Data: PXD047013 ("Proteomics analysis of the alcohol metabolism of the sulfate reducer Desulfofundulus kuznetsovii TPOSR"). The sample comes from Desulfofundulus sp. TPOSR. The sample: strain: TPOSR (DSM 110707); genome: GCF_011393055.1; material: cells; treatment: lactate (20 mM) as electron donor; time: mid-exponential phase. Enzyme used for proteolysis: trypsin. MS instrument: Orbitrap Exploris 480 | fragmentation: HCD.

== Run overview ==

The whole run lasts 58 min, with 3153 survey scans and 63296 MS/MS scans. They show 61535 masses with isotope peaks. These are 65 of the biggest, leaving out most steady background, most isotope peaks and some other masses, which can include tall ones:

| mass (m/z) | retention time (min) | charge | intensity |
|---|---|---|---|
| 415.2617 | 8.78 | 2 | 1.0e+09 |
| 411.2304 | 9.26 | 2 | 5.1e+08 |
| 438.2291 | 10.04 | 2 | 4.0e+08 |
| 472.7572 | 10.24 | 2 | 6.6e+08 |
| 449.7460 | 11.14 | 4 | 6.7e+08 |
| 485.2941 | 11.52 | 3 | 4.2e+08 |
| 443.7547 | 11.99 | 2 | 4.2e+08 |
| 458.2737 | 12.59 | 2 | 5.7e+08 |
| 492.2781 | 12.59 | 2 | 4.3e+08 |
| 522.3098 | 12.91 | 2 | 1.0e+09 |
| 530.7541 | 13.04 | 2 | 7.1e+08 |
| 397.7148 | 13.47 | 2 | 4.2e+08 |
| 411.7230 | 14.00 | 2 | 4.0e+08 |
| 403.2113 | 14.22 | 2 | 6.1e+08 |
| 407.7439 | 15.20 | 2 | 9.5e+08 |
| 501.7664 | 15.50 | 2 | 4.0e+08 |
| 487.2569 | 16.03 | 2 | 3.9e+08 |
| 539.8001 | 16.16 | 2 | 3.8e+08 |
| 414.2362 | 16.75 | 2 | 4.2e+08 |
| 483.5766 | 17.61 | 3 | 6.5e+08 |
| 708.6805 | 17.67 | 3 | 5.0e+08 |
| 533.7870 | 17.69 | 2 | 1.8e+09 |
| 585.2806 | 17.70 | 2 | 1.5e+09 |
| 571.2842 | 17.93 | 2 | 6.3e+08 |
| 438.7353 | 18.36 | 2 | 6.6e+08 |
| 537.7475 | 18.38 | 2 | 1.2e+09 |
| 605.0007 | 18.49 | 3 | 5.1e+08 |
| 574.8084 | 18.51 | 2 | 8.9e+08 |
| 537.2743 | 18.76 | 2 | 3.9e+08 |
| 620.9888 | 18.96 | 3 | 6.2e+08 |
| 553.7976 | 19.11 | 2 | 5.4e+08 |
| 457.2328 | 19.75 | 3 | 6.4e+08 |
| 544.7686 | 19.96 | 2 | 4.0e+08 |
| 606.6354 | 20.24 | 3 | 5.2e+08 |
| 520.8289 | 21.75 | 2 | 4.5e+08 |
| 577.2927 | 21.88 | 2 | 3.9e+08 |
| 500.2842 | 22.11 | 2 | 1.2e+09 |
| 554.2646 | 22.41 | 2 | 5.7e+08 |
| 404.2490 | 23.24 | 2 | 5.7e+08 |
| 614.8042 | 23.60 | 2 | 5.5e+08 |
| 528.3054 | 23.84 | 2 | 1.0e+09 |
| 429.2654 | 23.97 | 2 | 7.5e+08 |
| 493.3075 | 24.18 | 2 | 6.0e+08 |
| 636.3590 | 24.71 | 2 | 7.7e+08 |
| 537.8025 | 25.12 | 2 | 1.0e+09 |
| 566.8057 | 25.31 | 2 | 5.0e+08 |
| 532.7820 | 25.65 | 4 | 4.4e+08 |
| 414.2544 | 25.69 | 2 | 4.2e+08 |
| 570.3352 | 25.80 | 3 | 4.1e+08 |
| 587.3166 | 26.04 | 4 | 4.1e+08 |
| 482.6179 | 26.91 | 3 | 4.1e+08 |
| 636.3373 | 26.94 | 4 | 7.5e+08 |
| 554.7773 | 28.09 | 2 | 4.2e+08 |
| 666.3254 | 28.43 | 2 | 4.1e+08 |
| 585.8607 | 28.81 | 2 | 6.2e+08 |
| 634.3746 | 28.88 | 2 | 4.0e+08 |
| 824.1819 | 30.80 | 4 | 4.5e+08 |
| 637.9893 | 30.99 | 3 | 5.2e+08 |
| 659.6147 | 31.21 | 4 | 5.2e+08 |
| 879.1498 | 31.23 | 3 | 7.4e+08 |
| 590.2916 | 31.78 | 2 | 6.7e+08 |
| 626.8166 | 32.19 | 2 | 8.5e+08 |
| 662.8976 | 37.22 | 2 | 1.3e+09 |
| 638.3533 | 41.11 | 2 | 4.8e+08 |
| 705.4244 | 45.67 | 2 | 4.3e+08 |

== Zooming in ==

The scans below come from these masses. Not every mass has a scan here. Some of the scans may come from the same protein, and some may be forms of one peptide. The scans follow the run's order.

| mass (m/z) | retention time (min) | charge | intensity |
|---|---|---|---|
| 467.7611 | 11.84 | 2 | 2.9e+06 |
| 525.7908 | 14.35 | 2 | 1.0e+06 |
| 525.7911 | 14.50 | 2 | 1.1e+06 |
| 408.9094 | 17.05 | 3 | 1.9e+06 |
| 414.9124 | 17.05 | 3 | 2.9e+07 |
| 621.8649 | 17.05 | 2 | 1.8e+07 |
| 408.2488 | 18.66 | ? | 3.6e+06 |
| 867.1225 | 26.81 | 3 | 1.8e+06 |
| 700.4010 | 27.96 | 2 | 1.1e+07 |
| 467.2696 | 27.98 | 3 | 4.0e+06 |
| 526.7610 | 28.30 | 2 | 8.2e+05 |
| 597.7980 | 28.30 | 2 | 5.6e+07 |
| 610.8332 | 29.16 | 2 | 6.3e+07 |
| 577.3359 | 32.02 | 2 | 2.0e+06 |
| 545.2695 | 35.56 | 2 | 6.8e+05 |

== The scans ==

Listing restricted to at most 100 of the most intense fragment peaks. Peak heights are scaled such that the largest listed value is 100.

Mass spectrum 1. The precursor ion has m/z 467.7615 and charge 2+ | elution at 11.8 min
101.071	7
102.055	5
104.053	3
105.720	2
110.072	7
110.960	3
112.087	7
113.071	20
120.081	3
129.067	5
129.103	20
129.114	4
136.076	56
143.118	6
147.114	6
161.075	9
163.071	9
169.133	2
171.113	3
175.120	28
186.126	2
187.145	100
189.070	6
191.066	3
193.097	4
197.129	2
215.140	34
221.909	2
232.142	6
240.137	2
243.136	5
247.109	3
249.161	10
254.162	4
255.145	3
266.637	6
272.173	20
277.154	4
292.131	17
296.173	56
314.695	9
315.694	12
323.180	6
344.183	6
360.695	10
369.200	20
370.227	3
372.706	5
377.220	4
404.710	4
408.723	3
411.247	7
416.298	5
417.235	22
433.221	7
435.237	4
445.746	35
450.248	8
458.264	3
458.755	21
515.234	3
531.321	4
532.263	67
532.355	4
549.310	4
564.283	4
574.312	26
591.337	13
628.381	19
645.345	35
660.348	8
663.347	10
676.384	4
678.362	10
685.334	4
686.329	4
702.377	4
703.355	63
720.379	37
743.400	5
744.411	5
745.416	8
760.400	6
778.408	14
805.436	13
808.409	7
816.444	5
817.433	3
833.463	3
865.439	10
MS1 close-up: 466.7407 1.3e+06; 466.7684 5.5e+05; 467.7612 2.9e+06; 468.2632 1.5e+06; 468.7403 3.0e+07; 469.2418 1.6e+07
Candidate sequences:
* TLEYRPR (confidence 95%)
Identified fragments: E immonium (102.055), R-NH3 immonium (112.087), R immonium (129.114), Y immonium (136.076), y1 (175.120), a2 (187.145), b2-H2O (197.129), b2 (215.140), int(LE) (243.136), y2-H2O (254.162), y2-NH3 (255.145), y2 (272.173), y4++ (296.173), b3 (344.183), y5++ (360.695), y6-NH3++ (408.723), y3-NH3 (411.247), y6++ (417.235), prec-H2O++ (458.755), y4-NH3 (574.312), y4 (591.337), b5-H2O (645.345), b5 (663.347), y5-H2O (702.377), y5-NH3 (703.355), y5 (720.379), b6 (760.400), y6-NH3 (816.444), y6 (833.463)
Probably mixed in: AGYLYHGR (2+, m/z 468.74): b2 (129.067), y2 (232.142), b3 (292.131), y3 (369.200), y4 (532.263), y6 (808.409), y7 (865.439)

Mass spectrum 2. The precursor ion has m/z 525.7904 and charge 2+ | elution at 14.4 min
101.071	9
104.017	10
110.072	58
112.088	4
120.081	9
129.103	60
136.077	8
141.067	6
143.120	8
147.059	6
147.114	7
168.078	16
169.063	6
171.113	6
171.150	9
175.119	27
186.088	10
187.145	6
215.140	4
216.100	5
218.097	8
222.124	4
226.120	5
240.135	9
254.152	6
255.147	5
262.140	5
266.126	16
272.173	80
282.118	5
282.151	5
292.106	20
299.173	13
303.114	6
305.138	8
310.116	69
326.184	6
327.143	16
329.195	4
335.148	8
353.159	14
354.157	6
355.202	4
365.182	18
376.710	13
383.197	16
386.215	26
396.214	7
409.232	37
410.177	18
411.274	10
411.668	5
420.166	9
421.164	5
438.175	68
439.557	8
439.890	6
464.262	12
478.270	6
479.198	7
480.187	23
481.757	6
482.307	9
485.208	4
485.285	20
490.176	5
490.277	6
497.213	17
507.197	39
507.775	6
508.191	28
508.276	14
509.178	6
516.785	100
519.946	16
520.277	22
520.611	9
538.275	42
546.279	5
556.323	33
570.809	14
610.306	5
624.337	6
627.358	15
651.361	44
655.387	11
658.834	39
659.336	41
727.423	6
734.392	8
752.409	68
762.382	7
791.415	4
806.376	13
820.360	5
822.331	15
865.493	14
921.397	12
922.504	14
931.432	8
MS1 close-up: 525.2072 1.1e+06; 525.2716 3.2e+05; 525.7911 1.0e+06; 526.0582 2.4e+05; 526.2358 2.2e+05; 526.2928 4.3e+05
Candidate sequences:
* QGLTLEHPR (confidence 99%)
Identified fragments: a1 (101.071), H immonium (110.072), R-NH3 immonium (112.088), b2-H2O (168.078), b2-NH3 (169.063), y1 (175.119), b2 (186.088), y2-NH3 (255.147), y2 (272.173), b3 (299.173), y5++ (326.184), y6++ (376.710), b4-NH3 (383.197), y3 (409.232), prec-H2O++ (516.785), y4 (538.275), b6-H2O (624.337), y5 (651.361), y6-H2O (734.392), y6 (752.409), b7-NH3 (762.382), y7 (865.493)

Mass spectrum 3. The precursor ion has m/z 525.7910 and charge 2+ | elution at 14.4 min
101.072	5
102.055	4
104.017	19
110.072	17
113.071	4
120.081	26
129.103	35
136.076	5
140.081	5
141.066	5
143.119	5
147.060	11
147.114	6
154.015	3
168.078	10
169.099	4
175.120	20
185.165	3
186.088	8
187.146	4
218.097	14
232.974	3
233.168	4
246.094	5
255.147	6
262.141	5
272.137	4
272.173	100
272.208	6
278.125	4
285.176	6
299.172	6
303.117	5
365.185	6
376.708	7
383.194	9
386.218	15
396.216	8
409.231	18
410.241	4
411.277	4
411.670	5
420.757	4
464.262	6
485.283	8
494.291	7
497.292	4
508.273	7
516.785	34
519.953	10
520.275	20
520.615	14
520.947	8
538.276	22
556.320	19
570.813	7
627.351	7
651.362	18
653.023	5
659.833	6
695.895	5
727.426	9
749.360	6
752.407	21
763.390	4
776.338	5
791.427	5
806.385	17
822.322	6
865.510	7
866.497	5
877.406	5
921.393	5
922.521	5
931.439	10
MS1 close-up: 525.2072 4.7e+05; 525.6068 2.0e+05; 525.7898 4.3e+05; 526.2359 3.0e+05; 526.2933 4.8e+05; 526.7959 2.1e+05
Same precursor as scan 2 and at about the same time. Shared peaks include scan 2's b3, y1, y2, y3, y4, y5, y6 and y6++.
Candidate sequences:
* QGLTLEHPR (confidence 99%)
Identified fragments: a1 (101.072), E immonium (102.055), H immonium (110.072), b2-H2O (168.078), y1 (175.120), b2 (186.088), y2-NH3 (255.147), y2 (272.173), b3 (299.172), y6++ (376.708), b4-NH3 (383.194), y3 (409.231), prec-H2O++ (516.785), y4 (538.276), y5 (651.362), y6 (752.407), y8 (922.521)

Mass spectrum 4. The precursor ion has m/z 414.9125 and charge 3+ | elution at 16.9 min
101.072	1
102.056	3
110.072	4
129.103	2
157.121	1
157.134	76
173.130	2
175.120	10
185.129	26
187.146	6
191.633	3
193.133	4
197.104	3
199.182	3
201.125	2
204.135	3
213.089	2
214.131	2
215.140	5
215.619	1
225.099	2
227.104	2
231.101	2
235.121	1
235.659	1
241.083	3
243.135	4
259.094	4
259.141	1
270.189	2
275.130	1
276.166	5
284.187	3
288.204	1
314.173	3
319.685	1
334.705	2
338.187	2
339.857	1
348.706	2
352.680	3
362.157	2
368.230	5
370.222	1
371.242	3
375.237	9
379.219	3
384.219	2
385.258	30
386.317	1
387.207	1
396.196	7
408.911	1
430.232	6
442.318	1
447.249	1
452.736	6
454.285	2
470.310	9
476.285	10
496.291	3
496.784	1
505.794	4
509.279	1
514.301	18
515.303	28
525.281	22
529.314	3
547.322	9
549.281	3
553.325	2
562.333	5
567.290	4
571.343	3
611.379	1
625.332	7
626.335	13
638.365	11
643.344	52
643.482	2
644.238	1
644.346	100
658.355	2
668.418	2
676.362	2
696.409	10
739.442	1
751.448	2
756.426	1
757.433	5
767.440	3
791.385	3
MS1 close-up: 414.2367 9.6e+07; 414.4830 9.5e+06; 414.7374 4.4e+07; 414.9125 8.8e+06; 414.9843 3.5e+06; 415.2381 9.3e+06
Candidate sequences:
* TLRVPEATVTR (confidence 99%)
Identified fragments: E immonium (102.056), y1 (175.120), a2 (187.146), b2 (215.140), b4++ (235.659), y2-NH3 (259.141), y2 (276.166), b5++ (284.187), b6++ (348.706), b3 (371.242), y3 (375.237), y7++ (387.207), prec-H2O+++ (408.911), a4 (442.318), b4 (470.310), y4 (476.285), y9-H2O++ (505.794), y5-H2O (529.314), y5 (547.322), y10-H2O++ (562.333), y10++ (571.343), y6-H2O (658.355), y6 (676.362), b6 (696.409), b7 (767.440)
Probably mixed in: ALEEPLR (2+, m/z 414.24): b2 (185.129), y2 (288.204), b3 (314.173), y3 (385.258), y4 (514.301), y5 (643.344), y6 (756.426)

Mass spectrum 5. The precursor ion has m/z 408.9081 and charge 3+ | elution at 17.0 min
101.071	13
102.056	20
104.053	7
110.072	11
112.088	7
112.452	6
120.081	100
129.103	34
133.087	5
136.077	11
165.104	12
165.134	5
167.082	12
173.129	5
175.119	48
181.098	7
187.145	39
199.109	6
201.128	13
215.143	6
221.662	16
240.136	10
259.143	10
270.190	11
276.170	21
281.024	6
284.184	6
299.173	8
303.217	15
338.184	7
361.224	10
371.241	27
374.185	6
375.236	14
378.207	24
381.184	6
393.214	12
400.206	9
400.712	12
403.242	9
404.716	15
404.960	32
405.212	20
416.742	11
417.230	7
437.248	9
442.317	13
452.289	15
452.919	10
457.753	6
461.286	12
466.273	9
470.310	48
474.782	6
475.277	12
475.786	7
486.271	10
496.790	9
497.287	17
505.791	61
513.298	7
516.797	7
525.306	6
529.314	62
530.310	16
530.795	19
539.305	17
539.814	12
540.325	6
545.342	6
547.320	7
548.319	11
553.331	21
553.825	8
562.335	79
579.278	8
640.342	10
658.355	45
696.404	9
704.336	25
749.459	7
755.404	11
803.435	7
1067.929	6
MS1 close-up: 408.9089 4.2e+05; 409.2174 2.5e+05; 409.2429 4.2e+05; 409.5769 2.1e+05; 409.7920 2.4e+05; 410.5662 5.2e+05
Compared with scan 4, the neutral mass is about 18.01 Da lighter. Shared peaks include that scan's b2, b3, b4, b5++, b6, y1, y2 and y3. Shifted by that mass, divided by the ion's charge: scan 4's y5 to 529.314, y6 to 658.355, y7++ to 378.207, y10++ to 562.335.
Candidate sequences:
* TLRVPEAT[Dehydrated]VTR (confidence 85%)
Identified fragments: E immonium (102.056), R-NH3 immonium (112.088), y1 (175.119), a2 (187.145), b2 (215.143), y2-NH3 (259.143), y2 (276.170), b5++ (284.184), b3 (371.241), y3 (375.236), y7++ (378.207), b8-H2O++ (416.742), b8-NH3++ (417.230), a4 (442.317), b9-H2O++ (466.273), b4 (470.310), b9++ (475.277), y9-H2O++ (496.790), y9-NH3++ (497.287), y9++ (505.791), b10-H2O++ (516.797), y5 (529.314), y10-H2O++ (553.331), y10-NH3++ (553.825), y10++ (562.335), y6-H2O (640.342), y6 (658.355), b6 (696.404), y7 (755.404)

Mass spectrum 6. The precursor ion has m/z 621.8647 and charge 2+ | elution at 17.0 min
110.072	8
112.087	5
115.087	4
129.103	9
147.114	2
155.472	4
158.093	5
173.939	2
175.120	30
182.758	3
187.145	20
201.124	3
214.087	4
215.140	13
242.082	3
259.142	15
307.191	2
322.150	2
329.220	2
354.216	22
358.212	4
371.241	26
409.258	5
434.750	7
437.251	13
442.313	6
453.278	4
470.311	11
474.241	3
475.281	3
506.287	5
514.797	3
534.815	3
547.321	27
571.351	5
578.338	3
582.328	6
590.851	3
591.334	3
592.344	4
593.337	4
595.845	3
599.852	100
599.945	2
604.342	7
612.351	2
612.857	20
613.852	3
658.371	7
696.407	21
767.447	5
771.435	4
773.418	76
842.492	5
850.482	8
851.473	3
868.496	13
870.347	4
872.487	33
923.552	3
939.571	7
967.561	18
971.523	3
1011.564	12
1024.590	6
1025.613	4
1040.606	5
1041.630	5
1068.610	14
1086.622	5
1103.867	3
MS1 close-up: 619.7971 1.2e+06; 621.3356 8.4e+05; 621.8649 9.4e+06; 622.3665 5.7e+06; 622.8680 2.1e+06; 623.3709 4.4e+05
Same neutral mass as scan 4, in a different charge state and at about the same time. Recurring here: that scan's b2, b3, b4, b6, b7, y1 and y5.
Candidate sequences:
* TLRVPEATVTR (confidence 99%)
Identified fragments: R-NH3 immonium (112.087), y1-NH3 (158.093), y1 (175.120), a2 (187.145), int(TV) (201.124), b2 (215.140), y2-NH3 (259.142), b3-NH3 (354.216), y3-NH3 (358.212), b3 (371.241), b8++ (434.750), a4 (442.313), b4 (470.311), b9-H2O++ (475.281), y9-NH3++ (506.287), y9++ (514.797), y5 (547.321), prec-H2O++ (612.857), b6 (696.407), b7 (767.447), y7 (773.418), b8-H2O (850.482), b8-NH3 (851.473), b8 (868.496), y8 (872.487), a9 (939.571), b9 (967.561), y9-NH3 (1011.564), b10 (1068.610)

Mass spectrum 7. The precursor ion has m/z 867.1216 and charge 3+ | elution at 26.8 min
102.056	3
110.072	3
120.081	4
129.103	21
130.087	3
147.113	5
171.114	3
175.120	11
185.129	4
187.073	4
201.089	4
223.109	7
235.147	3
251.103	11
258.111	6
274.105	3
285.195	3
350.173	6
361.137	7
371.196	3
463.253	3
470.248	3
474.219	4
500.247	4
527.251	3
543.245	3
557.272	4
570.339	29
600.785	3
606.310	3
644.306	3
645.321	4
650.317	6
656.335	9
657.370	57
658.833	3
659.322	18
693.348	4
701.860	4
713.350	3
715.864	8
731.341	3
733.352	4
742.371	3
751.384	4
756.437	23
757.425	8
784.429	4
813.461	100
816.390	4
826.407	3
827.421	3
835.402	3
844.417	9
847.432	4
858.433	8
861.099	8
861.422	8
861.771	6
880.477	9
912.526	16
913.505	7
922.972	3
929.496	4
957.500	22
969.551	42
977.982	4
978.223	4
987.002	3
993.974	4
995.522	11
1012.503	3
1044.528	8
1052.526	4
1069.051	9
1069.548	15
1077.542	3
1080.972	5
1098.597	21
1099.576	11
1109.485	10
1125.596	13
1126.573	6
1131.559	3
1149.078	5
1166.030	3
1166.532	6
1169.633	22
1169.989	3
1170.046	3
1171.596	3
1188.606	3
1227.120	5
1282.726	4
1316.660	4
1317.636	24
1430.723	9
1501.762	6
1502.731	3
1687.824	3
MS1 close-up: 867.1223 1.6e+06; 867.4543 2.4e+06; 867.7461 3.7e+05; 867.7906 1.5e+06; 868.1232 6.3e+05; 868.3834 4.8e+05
Candidate sequences:
* LDRN[Deamidated]GVTTVSSGEIAEGVGVSPAQVR (confidence 95%)
Identified fragments: E immonium (102.056), y1 (175.120), int(IA) (185.129), int(GE) (187.073), int(AE) (201.089), int(AEG) (258.111), int(SGE) (274.105), int(SSGE) (361.137), int(GEIA) (371.196), b9-H2O++ (470.248), b4 (500.247), b5 (557.272), y5 (570.339), b13-H2O++ (650.317), b6 (656.335), y6 (657.370), b13++ (659.322), b14++ (715.864), b15-H2O++ (742.371), b15++ (751.384), y7 (756.437), y8 (813.461), b17-H2O++ (835.402), b17++ (844.417), b8 (858.433), y9 (912.526), b9 (957.500), y10 (969.551), b10 (1044.528), y11 (1098.597), b11 (1131.559), y12 (1169.633), b12 (1188.606), y13 (1282.726), b13 (1317.636), b14 (1430.723), b15 (1501.762), b17 (1687.824)

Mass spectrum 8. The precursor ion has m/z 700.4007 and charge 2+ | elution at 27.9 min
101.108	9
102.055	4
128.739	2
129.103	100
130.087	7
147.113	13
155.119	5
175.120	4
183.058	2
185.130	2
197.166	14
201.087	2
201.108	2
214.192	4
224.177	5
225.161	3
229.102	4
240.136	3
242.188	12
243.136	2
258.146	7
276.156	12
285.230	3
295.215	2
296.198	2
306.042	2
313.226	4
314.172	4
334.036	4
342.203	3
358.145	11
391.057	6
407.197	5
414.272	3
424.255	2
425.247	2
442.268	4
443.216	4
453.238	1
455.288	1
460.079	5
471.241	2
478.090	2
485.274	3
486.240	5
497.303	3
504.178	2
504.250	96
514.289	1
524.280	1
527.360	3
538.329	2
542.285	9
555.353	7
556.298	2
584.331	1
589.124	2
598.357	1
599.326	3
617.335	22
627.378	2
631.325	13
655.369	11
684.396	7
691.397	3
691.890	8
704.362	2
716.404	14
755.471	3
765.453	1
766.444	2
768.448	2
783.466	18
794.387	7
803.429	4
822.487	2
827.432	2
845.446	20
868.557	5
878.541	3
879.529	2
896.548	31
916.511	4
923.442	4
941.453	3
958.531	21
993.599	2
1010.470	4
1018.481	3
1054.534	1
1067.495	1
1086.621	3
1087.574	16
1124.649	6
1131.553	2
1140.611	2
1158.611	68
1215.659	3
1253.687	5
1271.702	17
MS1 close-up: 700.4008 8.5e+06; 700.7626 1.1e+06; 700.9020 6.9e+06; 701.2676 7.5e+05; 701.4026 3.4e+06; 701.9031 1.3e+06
Candidate sequences:
* KIAELEVLPMEK (confidence 99%)
Identified fragments: a1 (101.108), E immonium (102.055), y1-H2O (129.103), y1-NH3 (130.087), y1 (147.113), int(IA) (185.130), int(AE) (201.087), int(PM-CO) (201.108), a2 (214.192), b2-H2O (224.177), b2-NH3 (225.161), int(PM) (229.102), b2 (242.188), int(EL) (243.136), y2-H2O (258.146), y2 (276.156), a3 (285.230), b3-H2O (295.215), b3-NH3 (296.198), b3 (313.226), int(IAE) (314.172), int(LEV) (342.203), int(PME) (358.145), y3 (407.197), a4 (414.272), b4-H2O (424.255), b4 (442.268), int(AELE) (443.216), int(LEVL) (455.288), y4-H2O (486.240), b9++ (497.303), y4 (504.250), a5 (527.360), b5-NH3 (538.329), b5 (555.353), y5-H2O (599.326), y5 (617.335), b6 (684.396), prec-H2O++ (691.397), prec-NH3++ (691.890), y6 (716.404), a7 (755.471), b7-H2O (765.453), b7-NH3 (766.444), b7 (783.466), y7-H2O (827.432), y7 (845.446), a8 (868.557), b8-H2O (878.541), b8-NH3 (879.529), b8 (896.548), y8 (958.531), b9 (993.599), y9 (1087.574), b10 (1124.649), y10-H2O (1140.611), y10 (1158.611), b11 (1253.687), y11 (1271.702)
Probably mixed in: GKEGLLVVDLDSR (2+, m/z 700.90): y1 (175.120), b5 (485.274), b6 (598.357), y6 (704.362), y7 (803.429), y8 (916.511), y10 (1086.621), y11 (1215.659)

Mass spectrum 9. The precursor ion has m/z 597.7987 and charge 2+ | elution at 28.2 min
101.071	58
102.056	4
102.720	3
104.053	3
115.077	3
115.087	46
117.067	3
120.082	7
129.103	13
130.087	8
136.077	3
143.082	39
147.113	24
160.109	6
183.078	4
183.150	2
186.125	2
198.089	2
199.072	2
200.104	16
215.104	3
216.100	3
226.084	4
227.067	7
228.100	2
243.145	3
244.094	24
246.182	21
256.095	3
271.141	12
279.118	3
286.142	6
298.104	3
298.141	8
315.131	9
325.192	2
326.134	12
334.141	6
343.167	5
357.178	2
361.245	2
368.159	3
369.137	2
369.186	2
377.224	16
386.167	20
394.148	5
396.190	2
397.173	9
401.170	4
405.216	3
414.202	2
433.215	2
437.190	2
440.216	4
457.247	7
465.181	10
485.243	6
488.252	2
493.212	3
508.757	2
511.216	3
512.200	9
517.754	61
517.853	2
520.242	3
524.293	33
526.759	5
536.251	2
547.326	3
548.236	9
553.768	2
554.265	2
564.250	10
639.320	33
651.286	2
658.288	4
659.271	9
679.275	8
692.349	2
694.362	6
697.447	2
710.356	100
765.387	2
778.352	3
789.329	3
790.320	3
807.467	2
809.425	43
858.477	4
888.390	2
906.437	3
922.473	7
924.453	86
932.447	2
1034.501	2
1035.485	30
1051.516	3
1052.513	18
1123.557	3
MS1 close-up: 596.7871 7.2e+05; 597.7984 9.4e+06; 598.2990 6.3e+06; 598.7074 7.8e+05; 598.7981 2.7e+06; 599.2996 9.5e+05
Candidate sequences:
* AAQDVADFMVK (confidence 99%)
Identified fragments: Q immonium (101.071), M immonium (104.053), a2 (115.087), F immonium (120.082), y1-H2O (129.103), y1-NH3 (130.087), b2 (143.082), y1 (147.113), int(AQ) (200.104), int(DV) (215.104), int(QD-CO) (216.100), a3 (243.145), int(QD) (244.094), y2 (246.182), b3 (271.141), int(FM) (279.118), int(DVA) (286.142), int(AQD) (315.131), int(ADF) (334.141), b4-H2O (368.159), y3 (377.224), b4 (386.167), int(DFM) (394.148), int(DVAD) (401.170), y7++ (405.216), int(AQDV) (414.202), int(ADFM) (465.181), int(DFMV) (493.212), y9-H2O++ (517.754), y4 (524.293), y9++ (526.759), y10-NH3++ (553.768), y10-NH3++ 13C (554.265), y5 (639.320), y6-H2O (692.349), y6 (710.356), y7 (809.425), y8-H2O (906.437), y8 (924.453), y9-H2O (1034.501), y9-NH3 (1035.485), y9 (1052.513), y10 (1123.557)
Probably mixed in: GSEDIM[Oxidation]WTIK (2+, m/z 598.29): y3 (361.245), y4 (547.326), y5 (694.362), y7 (922.473), y8 (1051.516)

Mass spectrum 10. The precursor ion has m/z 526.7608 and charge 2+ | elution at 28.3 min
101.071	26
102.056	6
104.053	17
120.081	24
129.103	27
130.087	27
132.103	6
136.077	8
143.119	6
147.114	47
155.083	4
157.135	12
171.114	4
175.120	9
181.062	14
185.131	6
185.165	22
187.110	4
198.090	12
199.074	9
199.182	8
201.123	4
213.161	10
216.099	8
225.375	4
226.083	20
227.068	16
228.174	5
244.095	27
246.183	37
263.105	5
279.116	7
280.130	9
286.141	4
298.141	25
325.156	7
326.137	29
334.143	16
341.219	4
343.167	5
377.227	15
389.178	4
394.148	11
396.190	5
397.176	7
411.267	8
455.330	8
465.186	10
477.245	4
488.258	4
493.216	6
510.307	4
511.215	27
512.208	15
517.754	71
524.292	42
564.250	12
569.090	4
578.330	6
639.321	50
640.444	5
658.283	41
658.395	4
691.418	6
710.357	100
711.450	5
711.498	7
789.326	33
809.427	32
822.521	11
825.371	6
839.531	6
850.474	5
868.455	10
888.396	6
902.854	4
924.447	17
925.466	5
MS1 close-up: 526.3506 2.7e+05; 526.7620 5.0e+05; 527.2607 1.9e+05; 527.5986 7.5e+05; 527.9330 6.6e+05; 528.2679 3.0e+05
Against scan 9, this peptide measures about 142.08 Da lighter. The two peak together, so the shorter may have broken off the longer in the ion source. Shared peaks include scan 9's y1, y2, y3, y4, y5, y6, y7 and y8. Moved by the same mass: that scan's b4 to 244.095 (b2 here).
Candidate sequences:
* QDVADFMVK (confidence 99%)
Identified fragments: a1 (101.071), M immonium (104.053), F immonium (120.081), y1-H2O (129.103), y1-NH3 (130.087), int(VA-CO) (143.119), y1 (147.114), int(VA) (171.114), a2 (216.099), b2-H2O (226.083), b2-NH3 (227.068), y2-H2O (228.174), b2 (244.095), y2 (246.183), int(DF) (263.105), int(FM) (279.116), int(DVA) (286.141), b3-H2O (325.156), b3-NH3 (326.137), int(ADF) (334.143), b3 (343.167), y3 (377.227), int(DFM) (394.148), b4-H2O (396.190), b4-NH3 (397.176), int(ADFM) (465.186), int(DFMV) (493.216), b5-H2O (511.215), b5-NH3 (512.208), prec-H2O++ (517.754), y4 (524.292), y5 (639.321), b6-H2O (658.283), y6 (710.357), b7-H2O (789.326), y7 (809.427), b8-H2O (888.396), y8 (924.447)

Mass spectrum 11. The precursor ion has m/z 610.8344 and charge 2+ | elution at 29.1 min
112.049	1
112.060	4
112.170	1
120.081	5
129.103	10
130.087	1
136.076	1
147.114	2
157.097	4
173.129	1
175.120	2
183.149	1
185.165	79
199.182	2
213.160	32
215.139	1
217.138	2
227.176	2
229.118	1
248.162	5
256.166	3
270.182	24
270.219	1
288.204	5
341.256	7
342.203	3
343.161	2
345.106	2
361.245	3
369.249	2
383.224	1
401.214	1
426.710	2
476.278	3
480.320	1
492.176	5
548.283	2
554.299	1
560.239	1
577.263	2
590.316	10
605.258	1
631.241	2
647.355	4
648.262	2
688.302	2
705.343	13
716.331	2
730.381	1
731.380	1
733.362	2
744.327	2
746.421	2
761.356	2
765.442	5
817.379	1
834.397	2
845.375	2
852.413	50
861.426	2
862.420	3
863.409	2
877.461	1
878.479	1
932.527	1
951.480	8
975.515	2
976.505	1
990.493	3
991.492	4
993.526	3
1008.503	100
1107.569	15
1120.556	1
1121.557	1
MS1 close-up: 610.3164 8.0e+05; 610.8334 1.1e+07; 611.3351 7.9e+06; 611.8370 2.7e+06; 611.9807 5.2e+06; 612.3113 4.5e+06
Candidate sequences:
* IVGVFDNDLTK (confidence 99%)
Identified fragments: F immonium (120.081), y1-H2O (129.103), y1-NH3 (130.087), y1 (147.114), int(VG) (157.097), a2 (185.165), b2 (213.160), int(LT) (215.139), int(DL) (229.118), y2 (248.162), int(VGV) (256.166), b3 (270.182), a4 (341.256), int(NDL) (343.161), int(DND) (345.106), y3 (361.245), b4 (369.249), y7++ (426.710), int(FDND) (492.176), y5 (590.316), y6 (705.343), y7-H2O (834.397), y7 (852.413), y8 (951.480), y9-H2O (990.493), y9 (1008.503), y10 (1107.569)

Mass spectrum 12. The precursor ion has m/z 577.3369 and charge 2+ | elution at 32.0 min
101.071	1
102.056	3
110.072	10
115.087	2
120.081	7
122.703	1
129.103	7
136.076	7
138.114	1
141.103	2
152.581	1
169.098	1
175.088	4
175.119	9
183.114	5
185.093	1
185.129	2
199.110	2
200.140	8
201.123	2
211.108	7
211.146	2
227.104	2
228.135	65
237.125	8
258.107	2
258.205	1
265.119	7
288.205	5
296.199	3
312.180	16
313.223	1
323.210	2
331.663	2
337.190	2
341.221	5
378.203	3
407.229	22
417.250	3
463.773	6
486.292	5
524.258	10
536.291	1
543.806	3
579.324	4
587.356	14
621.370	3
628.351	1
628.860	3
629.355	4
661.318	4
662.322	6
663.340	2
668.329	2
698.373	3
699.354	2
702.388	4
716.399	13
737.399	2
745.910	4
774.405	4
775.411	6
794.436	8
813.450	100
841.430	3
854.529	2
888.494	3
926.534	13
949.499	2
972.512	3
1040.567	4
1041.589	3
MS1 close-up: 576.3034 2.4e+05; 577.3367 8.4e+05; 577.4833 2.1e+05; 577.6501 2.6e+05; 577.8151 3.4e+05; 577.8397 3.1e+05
Candidate sequences:
* LNLPEGIEIR (confidence 99%)
Identified fragments: E immonium (102.056), y1 (175.119), int(PE-CO) (199.110), a2 (200.140), b2-NH3 (211.108), int(LP) (211.146), int(PE) (227.104), b2 (228.135), y2 (288.205), a3 (313.223), b3-H2O (323.210), b3 (341.221), y7++ (407.229), y3 (417.250), y8++ (463.773), y5 (587.356), y6 (716.399), y7 (813.450), y8 (926.534), y9 (1040.567)

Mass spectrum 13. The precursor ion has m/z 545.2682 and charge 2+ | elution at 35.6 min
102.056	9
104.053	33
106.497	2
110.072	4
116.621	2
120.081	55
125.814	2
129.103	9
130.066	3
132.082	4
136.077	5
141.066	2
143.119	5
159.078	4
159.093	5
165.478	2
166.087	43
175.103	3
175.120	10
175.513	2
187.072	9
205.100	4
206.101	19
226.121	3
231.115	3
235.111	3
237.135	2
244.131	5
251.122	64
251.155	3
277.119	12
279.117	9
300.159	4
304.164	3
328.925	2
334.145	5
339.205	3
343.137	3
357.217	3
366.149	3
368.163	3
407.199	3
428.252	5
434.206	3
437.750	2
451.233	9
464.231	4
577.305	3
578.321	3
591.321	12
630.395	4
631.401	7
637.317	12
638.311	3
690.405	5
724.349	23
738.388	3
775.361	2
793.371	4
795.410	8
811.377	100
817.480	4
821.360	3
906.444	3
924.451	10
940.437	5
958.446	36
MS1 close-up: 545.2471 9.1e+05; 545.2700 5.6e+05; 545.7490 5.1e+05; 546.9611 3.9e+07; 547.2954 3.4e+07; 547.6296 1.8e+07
Candidate sequences:
* KDLAYFGEF (confidence 99%)
Identified fragments: E immonium (102.056), F immonium (120.081), Y immonium (136.077), y1 (166.087), b2-H2O (226.121), b2 (244.131), y2-H2O (277.119), int(DLA) (300.159), y3-H2O (334.145), b3-H2O (339.205), b3 (357.217), int(YFG) (368.163), b4 (428.252), b5 (591.321), b6 (738.388), b7 (795.410), b8-H2O (906.444), b8 (924.451)

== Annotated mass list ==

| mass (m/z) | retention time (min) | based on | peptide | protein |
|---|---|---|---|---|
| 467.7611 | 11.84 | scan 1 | TLEYRPR | 3-hydroxyacyl-CoA dehydrogenase (A0A1M6GSR3) |
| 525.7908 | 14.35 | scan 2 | QGLTLEHPR | 3-hydroxyacyl-CoA dehydrogenase (A0A1M6GSR3) |
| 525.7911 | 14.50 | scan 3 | QGLTLEHPR | 3-hydroxyacyl-CoA dehydrogenase (A0A1M6GSR3) |
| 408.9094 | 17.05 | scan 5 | TLRVPEAT[Dehydrated]VTR | rex |
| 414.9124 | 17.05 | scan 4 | TLRVPEATVTR | rex |
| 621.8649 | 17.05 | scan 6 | TLRVPEATVTR | rex |
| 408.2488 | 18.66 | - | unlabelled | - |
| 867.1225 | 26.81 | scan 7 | LDRN[Deamidated]GVTTVSSGEIAEGVGVSPAQVR | rex |
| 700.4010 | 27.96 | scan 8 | KIAELEVLPMEK | rex |
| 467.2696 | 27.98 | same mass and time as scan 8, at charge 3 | KIAELEVLPMEK | rex |
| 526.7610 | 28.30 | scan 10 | QDVADFMVK | rex |
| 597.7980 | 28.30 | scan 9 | AAQDVADFMVK | rex |
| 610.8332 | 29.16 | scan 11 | IVGVFDNDLTK | rex |
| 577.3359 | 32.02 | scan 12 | LNLPEGIEIR | rex |
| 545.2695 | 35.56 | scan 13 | KDLAYFGEF | rex |

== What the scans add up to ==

- Scans 1, 2 and 3: 2 peptides of 3-hydroxyacyl-CoA dehydrogenase (SAMN02745219_01818, A0A1M6GSR3, Desulfofundulus thermosubterraneus). These scans cover residues 48-56 and 324-330 of its 807 residues.
- Scans 4, 5, 6, 7, 8, 9, 10, 11, 12 and 13: 8 peptides of Redox-sensing transcriptional repressor Rex (rex, A0A1M6L7M0, Desulfofundulus thermosubterraneus). These scans cover residues 3-13, 24-58, 111-121, 125-136, 157-167 and 181-190 of its 213 residues.